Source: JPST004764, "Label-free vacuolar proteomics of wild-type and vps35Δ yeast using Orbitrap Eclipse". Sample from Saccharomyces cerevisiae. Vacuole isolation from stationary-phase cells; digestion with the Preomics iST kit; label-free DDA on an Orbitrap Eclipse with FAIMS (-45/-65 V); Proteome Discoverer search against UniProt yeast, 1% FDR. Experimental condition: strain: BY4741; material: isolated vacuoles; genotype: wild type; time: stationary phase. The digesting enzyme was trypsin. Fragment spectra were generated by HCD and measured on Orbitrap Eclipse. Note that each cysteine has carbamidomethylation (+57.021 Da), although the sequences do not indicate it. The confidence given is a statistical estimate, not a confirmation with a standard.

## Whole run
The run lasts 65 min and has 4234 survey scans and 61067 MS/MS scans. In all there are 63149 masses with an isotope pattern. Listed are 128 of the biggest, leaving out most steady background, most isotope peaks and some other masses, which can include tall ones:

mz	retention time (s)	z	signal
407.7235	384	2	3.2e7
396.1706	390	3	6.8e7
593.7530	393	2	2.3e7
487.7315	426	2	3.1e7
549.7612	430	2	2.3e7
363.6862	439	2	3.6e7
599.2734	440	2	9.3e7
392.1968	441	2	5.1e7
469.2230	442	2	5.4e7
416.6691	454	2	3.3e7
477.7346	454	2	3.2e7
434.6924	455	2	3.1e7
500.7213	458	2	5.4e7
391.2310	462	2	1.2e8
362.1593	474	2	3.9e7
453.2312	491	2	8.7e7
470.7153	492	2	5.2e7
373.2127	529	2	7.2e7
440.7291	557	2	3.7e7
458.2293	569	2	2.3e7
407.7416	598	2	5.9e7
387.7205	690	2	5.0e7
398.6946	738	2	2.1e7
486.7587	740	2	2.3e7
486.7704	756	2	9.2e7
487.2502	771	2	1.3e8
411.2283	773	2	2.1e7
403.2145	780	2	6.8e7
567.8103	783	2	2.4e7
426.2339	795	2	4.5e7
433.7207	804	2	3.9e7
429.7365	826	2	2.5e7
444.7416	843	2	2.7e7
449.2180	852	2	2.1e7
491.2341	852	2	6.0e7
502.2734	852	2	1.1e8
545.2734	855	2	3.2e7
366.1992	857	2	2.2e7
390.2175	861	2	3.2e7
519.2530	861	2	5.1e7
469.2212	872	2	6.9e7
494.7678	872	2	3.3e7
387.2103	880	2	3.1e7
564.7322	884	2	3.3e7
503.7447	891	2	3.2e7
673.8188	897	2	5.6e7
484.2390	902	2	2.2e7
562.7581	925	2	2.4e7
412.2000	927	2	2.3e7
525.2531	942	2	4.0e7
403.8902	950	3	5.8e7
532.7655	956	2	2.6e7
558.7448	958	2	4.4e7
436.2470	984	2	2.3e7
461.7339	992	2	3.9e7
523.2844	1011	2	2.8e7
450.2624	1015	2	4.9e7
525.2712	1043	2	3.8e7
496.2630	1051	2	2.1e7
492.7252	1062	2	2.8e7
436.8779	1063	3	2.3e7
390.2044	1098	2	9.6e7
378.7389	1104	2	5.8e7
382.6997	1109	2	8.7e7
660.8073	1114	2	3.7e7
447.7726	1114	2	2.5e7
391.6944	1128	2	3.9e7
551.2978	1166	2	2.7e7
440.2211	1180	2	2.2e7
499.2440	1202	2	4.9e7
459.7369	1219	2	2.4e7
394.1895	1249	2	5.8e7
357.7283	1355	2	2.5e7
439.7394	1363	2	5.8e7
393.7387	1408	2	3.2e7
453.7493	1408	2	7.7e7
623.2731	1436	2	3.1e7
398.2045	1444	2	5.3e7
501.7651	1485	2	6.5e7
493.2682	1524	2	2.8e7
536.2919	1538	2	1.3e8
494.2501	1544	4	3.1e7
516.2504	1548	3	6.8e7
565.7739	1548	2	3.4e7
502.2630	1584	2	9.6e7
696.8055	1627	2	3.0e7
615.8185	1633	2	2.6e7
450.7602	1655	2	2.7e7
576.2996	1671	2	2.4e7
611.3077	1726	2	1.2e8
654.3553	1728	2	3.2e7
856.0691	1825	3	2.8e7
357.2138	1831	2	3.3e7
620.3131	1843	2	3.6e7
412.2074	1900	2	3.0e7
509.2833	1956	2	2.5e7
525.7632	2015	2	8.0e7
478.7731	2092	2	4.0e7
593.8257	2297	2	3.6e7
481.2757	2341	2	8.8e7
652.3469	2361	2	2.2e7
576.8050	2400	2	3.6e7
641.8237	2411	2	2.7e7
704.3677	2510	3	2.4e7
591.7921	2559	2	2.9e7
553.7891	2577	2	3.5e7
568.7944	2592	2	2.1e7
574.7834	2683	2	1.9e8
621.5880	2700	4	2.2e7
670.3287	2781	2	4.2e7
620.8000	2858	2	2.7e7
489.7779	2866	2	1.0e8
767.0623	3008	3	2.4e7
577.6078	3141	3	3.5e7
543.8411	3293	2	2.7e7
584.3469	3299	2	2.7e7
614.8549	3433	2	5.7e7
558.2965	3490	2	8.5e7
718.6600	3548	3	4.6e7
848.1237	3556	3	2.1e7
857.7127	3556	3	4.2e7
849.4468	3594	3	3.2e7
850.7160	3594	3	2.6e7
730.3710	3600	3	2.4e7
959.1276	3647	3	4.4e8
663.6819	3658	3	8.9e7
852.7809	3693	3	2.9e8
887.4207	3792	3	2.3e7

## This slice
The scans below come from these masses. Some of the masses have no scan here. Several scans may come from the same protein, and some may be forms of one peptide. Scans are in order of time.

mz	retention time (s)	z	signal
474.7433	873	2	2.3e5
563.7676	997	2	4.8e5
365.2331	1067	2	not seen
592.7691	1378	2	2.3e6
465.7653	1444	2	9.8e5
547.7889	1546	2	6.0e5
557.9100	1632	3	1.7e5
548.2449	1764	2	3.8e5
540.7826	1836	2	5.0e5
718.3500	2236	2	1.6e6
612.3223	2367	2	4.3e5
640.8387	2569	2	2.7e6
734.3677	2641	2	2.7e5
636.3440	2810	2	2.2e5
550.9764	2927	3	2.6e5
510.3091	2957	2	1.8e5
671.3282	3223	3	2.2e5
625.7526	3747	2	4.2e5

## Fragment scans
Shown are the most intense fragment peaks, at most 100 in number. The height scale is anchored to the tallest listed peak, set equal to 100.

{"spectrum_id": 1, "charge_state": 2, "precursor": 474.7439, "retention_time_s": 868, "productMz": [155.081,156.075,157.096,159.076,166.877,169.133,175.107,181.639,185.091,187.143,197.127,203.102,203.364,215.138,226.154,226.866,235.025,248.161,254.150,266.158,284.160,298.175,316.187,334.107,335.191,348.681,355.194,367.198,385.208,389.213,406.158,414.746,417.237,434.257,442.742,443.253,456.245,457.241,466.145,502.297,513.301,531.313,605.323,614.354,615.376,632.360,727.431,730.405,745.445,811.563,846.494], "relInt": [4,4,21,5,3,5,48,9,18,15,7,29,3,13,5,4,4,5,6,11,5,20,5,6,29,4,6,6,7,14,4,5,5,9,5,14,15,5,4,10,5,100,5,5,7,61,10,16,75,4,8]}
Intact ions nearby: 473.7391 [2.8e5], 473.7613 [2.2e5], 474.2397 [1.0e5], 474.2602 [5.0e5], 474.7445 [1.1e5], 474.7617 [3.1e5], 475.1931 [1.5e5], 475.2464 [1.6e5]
Annotated peaks: 155.081 = b(2)-CH4SO, 334.107 = b(3), 389.213 = y(5), 442.742 = precursor-CH4SO^2+, 502.297 = y(6), 615.376 = y(7), 730.405 = y(8)
Sequences that fit:
1) AM[Oxidation]DLIGGGAK, more likely than not

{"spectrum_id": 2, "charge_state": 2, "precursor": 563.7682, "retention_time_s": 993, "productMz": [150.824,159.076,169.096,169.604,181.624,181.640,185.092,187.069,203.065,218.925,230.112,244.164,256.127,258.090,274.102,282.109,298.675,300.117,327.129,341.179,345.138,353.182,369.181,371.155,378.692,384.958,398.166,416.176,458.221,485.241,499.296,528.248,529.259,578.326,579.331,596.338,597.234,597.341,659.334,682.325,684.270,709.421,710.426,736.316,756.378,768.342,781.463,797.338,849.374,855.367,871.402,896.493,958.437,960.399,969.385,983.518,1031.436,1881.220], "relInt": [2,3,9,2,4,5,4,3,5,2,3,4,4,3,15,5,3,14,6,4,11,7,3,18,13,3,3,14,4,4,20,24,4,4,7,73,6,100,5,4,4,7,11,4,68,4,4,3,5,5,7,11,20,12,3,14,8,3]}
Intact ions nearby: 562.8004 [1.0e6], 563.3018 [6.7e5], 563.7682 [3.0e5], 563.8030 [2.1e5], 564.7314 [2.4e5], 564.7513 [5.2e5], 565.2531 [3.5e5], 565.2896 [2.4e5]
Annotated peaks: 169.096 = b(2), 256.127 = b(3), 282.109 = internal PSD-H2O, 300.117 = internal PSD, 371.155 = b(4), 378.692 = y(7)^2+, 499.296 = y(5), 528.248 = y(10)^2+, 659.334 = y(6), 756.378 = y(7), 871.402 = y(8), 958.437 = y(9)
Sequences that fit:
1) APSDPCPLGGR, almost certain

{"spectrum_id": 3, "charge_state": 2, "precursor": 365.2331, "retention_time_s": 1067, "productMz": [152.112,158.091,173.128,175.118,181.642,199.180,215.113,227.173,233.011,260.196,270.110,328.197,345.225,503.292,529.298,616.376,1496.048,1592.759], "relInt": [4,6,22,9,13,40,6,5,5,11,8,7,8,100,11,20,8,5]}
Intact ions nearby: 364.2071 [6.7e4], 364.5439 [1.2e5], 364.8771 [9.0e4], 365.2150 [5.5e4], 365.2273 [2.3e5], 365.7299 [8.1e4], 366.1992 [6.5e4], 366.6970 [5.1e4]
Annotated peaks: 158.091 = y(1)-NH3, 175.118 = y(1), 199.180 = a(2), 215.113 = y(2)-NH3, 227.173 = b(2), 328.197 = y(3)-NH3, 345.225 = y(3), 503.292 = y(5), 616.376 = y(6)
Sequences that fit:
1) IISAIGR, highly likely

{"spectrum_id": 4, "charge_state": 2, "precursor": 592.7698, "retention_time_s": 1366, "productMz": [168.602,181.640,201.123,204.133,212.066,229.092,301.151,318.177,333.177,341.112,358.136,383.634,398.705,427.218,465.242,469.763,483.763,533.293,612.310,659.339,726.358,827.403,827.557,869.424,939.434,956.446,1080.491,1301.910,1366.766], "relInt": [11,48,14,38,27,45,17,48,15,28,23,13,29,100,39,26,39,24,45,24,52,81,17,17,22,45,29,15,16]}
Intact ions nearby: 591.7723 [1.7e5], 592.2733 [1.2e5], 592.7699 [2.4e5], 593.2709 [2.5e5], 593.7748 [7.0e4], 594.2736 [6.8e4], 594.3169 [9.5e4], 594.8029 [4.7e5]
Annotated peaks: 204.133 = y(2), 212.066 = b(2)-NH3, 229.092 = b(2), 301.151 = y(3)-NH3, 318.177 = y(3), 341.112 = b(3)-NH3, 358.136 = b(3), 465.242 = y(4), 612.310 = y(5), 726.358 = y(6), 827.403 = y(7), 956.446 = y(8)
Sequences that fit:
1) NNETNFFNGK, almost certain

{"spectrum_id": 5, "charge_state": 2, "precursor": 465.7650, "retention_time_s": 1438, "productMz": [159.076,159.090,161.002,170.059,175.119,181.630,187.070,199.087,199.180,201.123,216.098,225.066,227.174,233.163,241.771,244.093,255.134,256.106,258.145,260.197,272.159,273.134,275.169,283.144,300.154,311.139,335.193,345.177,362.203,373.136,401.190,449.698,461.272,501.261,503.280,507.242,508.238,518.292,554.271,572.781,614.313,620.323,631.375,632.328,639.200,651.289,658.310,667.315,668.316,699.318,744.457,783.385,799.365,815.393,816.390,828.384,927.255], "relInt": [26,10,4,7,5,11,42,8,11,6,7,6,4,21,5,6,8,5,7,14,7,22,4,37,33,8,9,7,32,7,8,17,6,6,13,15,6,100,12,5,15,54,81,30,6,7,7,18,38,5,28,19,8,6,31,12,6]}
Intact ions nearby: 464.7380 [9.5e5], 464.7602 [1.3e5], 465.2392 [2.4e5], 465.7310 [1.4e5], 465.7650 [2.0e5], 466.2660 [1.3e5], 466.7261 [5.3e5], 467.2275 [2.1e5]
Annotated peaks: 159.076 = a(2), 187.070 = b(2), 199.180 = internal LL-CO, 216.098 = internal SQ, 227.174 = internal LL, 258.145 = y(2)-NH3, 272.159 = a(3), 275.169 = y(2), 300.154 = b(3), 345.177 = y(3)-NH3, 362.203 = y(3), 461.272 = y(4), 501.261 = y(5)-NH3, 518.292 = y(5), 631.375 = y(6), 744.457 = y(7)
Sequences that fit:
1) DALLGVSQK, almost certain

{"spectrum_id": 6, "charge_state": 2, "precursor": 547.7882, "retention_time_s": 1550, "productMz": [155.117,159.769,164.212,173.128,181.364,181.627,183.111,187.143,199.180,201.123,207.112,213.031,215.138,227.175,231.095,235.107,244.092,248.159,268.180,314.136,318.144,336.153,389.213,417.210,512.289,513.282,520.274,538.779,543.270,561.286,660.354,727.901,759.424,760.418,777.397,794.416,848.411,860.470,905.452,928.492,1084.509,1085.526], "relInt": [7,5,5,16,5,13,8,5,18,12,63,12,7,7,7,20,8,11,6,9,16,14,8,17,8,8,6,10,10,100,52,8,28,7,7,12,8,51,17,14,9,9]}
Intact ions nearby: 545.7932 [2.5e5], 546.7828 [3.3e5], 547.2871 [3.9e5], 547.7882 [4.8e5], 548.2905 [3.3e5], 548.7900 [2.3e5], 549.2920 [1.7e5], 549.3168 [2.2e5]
Annotated peaks: 173.128 = internal TV-CO, 183.111 = internal TV-H2O, 201.123 = internal TV, 207.112 = a(2), 231.095 = internal ET, 235.107 = b(2), 248.159 = y(2), 314.136 = internal PSE, 318.144 = b(3)-H2O, 336.153 = b(3), 417.210 = b(4)-H2O, 538.779 = precursor-H2O^2+, 543.270 = y(5)-H2O, 561.286 = y(5), 660.354 = y(6), 759.424 = y(7), 860.470 = y(8)
Sequences that fit:
1) SFTVVPSETK, almost certain

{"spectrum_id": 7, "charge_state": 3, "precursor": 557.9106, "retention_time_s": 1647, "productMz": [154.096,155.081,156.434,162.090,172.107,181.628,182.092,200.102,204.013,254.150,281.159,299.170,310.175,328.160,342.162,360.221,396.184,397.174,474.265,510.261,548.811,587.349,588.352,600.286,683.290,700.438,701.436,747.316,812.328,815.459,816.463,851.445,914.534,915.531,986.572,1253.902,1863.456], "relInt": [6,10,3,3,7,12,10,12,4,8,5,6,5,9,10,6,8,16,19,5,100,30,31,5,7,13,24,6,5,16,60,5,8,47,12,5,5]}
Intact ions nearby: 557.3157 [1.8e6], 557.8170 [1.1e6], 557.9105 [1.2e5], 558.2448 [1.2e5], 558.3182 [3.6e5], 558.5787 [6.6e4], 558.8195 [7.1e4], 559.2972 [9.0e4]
Annotated peaks: 310.175 = y(2), 600.286 = b(5), 683.290 = y(5), 747.316 = b(6), 812.328 = y(6)
Sequences that fit:
1) AYHDLM[Oxidation]IEEEDYK, highly likely

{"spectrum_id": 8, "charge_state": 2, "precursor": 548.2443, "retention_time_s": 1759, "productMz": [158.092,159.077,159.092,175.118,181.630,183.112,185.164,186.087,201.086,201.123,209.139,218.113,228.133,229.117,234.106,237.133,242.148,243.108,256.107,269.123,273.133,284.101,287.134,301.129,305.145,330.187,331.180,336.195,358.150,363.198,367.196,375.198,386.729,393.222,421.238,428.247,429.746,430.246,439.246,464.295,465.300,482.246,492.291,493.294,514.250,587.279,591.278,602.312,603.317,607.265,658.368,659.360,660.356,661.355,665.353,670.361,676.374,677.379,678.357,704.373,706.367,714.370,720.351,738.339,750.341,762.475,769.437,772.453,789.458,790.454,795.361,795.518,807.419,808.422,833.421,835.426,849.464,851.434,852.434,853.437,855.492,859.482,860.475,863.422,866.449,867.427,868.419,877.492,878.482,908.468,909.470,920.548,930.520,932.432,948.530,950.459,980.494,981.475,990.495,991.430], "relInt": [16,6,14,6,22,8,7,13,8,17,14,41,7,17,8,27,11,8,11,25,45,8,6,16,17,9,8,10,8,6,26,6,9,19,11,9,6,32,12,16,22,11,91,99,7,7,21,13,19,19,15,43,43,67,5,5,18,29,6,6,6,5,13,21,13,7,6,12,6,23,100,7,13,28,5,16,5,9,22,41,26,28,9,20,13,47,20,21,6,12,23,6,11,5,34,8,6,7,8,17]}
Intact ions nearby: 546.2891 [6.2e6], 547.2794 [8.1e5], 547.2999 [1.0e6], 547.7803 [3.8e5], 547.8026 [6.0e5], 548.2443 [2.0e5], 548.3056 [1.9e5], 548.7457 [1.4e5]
Annotated peaks: 158.092 = y(1)-NH3, 159.092 = imm. W, 175.118 = y(1), 273.133 = a(2), 284.101 = b(2)-NH3, 287.134 = y(2)-NH3, 301.129 = b(2), 358.150 = b(3), 375.198 = y(3), 738.339 = y(6), 795.361 = y(7)
Sequences that fit:
1) NWGFSEAER, more likely than not

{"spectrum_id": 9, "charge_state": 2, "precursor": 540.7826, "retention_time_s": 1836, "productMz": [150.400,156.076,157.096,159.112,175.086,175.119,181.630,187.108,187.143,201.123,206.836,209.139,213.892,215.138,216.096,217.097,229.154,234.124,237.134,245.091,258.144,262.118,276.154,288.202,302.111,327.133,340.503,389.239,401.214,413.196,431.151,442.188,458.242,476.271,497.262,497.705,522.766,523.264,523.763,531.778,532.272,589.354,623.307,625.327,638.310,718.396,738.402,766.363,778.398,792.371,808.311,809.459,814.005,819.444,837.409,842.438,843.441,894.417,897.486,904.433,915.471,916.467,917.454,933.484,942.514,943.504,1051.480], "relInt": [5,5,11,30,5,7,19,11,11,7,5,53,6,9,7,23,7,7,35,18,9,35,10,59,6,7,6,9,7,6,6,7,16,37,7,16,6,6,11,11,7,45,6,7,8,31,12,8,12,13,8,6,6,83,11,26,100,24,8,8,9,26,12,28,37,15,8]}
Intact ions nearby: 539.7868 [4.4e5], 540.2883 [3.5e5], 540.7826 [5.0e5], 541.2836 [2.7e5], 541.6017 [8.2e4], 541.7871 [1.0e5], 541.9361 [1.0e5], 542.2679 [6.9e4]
Annotated peaks: 234.124 = a(2), 245.091 = b(2)-NH3, 258.144 = y(2)-H2O, 262.118 = b(2), 276.154 = y(2), 389.239 = y(3), 458.242 = y(8)-H2O^2+, 476.271 = y(4), 531.778 = precursor-H2O^2+, 532.272 = precursor-NH3^2+, 589.354 = y(5), 718.396 = y(6), 819.444 = y(7), 915.471 = y(8)-H2O, 916.467 = y(8)-NH3, 933.484 = y(8)
Sequences that fit:
1) FNTEISLEK, almost certain

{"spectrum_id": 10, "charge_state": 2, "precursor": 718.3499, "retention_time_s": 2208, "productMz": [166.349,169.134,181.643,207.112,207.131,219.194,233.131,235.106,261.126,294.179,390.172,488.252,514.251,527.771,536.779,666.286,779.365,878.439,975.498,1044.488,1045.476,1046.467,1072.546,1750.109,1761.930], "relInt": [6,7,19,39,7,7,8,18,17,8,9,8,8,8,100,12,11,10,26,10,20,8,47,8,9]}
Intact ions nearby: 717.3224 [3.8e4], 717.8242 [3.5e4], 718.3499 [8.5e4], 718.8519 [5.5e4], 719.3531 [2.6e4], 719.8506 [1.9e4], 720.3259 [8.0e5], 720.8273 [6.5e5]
Annotated peaks: 207.112 = a(2), 235.106 = b(2), 294.179 = internal PPV, 488.252 = y(9)^2+, 527.771 = y(10)-H2O^2+, 536.779 = y(10)^2+, 666.286 = y(6), 779.365 = y(7), 878.439 = y(8), 975.498 = y(9), 1072.546 = y(10)
Sequences that fit:
1) SFEPPVLSDETSK, almost certain

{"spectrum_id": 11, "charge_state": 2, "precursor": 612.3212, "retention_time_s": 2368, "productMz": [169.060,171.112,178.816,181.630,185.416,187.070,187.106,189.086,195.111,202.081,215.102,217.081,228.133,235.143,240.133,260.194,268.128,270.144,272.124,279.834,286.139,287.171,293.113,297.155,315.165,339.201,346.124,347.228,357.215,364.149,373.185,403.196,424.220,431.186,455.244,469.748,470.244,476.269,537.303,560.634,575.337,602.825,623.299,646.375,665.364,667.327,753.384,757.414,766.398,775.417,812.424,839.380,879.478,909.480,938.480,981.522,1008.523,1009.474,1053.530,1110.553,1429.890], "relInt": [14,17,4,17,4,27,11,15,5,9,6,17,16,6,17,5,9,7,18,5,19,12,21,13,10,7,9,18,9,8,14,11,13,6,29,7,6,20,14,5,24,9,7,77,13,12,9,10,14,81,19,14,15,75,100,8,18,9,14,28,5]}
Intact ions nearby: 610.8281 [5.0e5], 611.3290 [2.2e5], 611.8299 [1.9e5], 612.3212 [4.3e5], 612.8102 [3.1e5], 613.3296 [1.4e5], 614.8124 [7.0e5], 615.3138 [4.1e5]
Annotated peaks: 171.112 = b(2), 202.081 = internal GGS, 228.133 = b(3), 287.171 = a(4), 297.155 = b(4)-H2O, 315.165 = b(4), 373.185 = internal PFQ, 424.220 = y(3), 455.244 = y(7)^2+, 537.303 = y(4), 665.364 = y(5), 812.424 = y(6), 909.480 = y(7), 1053.530 = y(9), 1110.553 = y(10)
Sequences that fit:
1) LGGSPFQINYK, almost certain

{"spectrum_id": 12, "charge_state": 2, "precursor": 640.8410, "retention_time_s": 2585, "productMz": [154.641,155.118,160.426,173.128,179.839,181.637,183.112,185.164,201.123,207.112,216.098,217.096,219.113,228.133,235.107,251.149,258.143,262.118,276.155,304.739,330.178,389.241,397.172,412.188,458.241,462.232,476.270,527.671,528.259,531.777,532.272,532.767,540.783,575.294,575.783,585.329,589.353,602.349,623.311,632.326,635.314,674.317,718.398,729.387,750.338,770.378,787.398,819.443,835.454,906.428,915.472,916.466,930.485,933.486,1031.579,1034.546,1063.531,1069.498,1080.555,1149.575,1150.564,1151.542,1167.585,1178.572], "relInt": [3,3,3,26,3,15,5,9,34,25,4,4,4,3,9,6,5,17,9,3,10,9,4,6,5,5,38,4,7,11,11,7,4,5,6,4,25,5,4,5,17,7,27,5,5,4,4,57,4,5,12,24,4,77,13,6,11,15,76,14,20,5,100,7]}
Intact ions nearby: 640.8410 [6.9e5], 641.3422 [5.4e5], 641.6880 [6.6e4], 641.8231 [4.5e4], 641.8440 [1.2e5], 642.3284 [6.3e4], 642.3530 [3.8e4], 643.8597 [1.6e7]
Relative to scan 9, this peptide measures about 200.12 Da heavier. Shared peaks include that scan's y(2), y(3), y(4), y(5), y(6), y(7) and y(8). Moved by the same mass: that scan's b(2) to 462.232 (b(4) here).
Annotated peaks: 173.128 = a(2), 183.112 = b(2)-H2O, 201.123 = b(2), 207.112 = internal SF-CO, 216.098 = internal NT, 217.096 = internal SF-H2O, 235.107 = internal SF, 258.143 = y(2)-H2O, 262.118 = internal FN, 276.155 = y(2), 330.178 = b(3)-H2O, 389.241 = y(3), 458.241 = y(8)-H2O^2+, 462.232 = b(4), 476.270 = y(4), 531.777 = y(9)-H2O^2+, 532.272 = y(9)-NH3^2+, 540.783 = y(9)^2+, 575.294 = y(10)-H2O^2+, 575.783 = y(10)-NH3^2+, 589.353 = y(5), 632.326 = precursor-NH3^2+, 674.317 = b(6)-H2O, 718.398 = y(6), 787.398 = b(7)-H2O, 819.443 = y(7), 915.472 = y(8)-H2O, 916.466 = y(8)-NH3, 933.486 = y(8), 1063.531 = y(9)-NH3, 1080.555 = y(9), 1149.575 = y(10)-H2O, 1150.564 = y(10)-NH3, 1167.585 = y(10)
Sequences that fit:
1) ISFNTEISLEK, almost certain

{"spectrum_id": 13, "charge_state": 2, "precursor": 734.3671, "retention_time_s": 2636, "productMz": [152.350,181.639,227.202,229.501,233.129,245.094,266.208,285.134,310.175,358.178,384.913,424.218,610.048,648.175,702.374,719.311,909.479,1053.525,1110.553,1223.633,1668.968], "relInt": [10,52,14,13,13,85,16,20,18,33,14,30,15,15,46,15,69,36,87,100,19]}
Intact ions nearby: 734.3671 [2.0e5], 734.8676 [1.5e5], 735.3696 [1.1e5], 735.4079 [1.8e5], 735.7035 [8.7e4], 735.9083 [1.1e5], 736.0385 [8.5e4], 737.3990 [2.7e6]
Relative to scan 11, the neutral mass is about 244.09 Da heavier. Recurring here: that scan's y(3), y(7), y(9) and y(10).
Annotated peaks: 245.094 = b(2), 310.175 = y(2), 358.178 = b(3), 424.218 = y(3), 909.479 = y(7), 1053.525 = y(9), 1110.553 = y(10), 1223.633 = y(11)
Sequences that fit:
1) PM[Oxidation]LGGSPFQINYK, almost certain

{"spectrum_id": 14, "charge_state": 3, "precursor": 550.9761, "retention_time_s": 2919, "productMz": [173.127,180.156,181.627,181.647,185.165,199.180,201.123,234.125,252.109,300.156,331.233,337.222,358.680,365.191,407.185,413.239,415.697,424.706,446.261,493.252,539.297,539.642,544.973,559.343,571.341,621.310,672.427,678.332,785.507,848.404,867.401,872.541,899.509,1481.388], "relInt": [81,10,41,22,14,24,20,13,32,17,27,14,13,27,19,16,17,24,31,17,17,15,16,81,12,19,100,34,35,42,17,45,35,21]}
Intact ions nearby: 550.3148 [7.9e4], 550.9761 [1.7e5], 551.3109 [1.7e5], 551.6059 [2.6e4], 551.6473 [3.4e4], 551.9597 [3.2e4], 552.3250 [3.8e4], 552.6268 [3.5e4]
Annotated peaks: 173.127 = internal SL-CO, 201.123 = internal SL, 252.109 = b(2), 300.156 = internal LDA, 331.233 = y(3), 365.191 = b(3), 413.239 = internal LLDA, 424.706 = b(8)-H2O^2+, 446.261 = y(4), 493.252 = b(4), 544.973 = precursor-H2O^3+, 559.343 = y(5), 621.310 = b(5), 672.427 = y(6), 678.332 = b(6), 785.507 = y(7), 848.404 = b(8)-H2O, 872.541 = y(8)
Sequences that fit:
1) NHIQQGTSLLLDALK, almost certain

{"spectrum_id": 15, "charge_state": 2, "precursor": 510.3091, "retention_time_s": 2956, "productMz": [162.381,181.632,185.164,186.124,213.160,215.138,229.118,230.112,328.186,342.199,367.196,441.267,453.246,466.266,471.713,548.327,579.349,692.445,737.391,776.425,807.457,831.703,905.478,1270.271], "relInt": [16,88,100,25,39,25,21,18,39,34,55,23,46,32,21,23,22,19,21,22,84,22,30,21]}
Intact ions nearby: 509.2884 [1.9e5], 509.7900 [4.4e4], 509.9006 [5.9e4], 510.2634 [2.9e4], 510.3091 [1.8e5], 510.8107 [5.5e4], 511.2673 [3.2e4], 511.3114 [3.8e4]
Annotated peaks: 185.164 = a(2), 186.124 = internal GK, 213.160 = b(2), 229.118 = internal DL, 328.186 = b(3), 342.199 = internal DLL, 367.196 = y(3), 441.267 = b(4), 466.266 = y(4), 579.349 = y(5), 807.457 = y(7)
Sequences that fit:
1) LVDLLVGKY, almost certain

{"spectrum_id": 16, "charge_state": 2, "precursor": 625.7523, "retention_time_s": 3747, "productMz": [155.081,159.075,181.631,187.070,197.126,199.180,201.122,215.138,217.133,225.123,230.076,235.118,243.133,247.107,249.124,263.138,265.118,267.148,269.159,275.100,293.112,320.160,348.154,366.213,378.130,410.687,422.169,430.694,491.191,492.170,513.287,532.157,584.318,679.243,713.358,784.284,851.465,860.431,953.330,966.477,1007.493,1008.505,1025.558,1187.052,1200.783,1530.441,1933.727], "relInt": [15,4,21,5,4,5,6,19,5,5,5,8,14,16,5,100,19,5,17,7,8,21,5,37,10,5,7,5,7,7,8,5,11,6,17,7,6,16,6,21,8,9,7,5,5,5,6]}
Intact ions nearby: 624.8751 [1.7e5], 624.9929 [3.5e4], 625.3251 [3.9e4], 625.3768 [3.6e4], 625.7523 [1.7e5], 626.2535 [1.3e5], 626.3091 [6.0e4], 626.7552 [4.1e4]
Annotated peaks: 263.138 = y(2), 265.118 = a(2), 275.100 = b(2)-H2O, 293.112 = b(2), 320.160 = y(3), 378.130 = internal FDD, 422.169 = b(3)-H2O, 492.170 = internal FDDN, 784.284 = b(6)
Sequences that fit:
1) EYFDDNFGPF, more likely than not

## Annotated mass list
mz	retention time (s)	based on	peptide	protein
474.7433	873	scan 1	AM[Oxidation]DLIGGGAK (uncertain)	NCR1, if the peptide is right
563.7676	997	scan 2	APSDPCPLGGR	NCR1
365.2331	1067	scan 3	IISAIGR	NCR1
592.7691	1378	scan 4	NNETNFFNGK	NCR1
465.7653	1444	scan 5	DALLGVSQK	OM45
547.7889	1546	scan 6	SFTVVPSETK	NCR1
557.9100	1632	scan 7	AYHDLM[Oxidation]IEEEDYK	CHC1
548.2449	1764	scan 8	NWGFSEAER (uncertain)	OM45, if the peptide is right
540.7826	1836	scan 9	FNTEISLEK	NCR1
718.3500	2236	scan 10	SFEPPVLSDETSK	NCR1
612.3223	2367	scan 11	LGGSPFQINYK	NCR1
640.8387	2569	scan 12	ISFNTEISLEK	NCR1
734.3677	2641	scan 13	PM[Oxidation]LGGSPFQINYK	NCR1
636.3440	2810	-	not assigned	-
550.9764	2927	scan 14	NHIQQGTSLLLDALK	CHC1
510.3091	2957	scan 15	LVDLLVGKY	ADE12
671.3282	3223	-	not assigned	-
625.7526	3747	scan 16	EYFDDNFGPF (uncertain)	NCR1, if the peptide is right

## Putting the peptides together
- Scans 2, 3, 4, 6, 9, 10, 11, 12 and 13: 9 peptides of NPC intracellular sterol transporter 1-related protein 1 (NCR1, Q12200). These scans cover residues 46-58, 191-203, 313-322, 540-550, 656-662, 920-930 and 1076-1085 of its 1170 residues. Scans 1 and 16 may belong here too.
- Scans 7 and 14: 2 peptides of Clathrin heavy chain (CHC1, P22137). These scans cover residues 563-577 and 1472-1484 of its 1653 residues.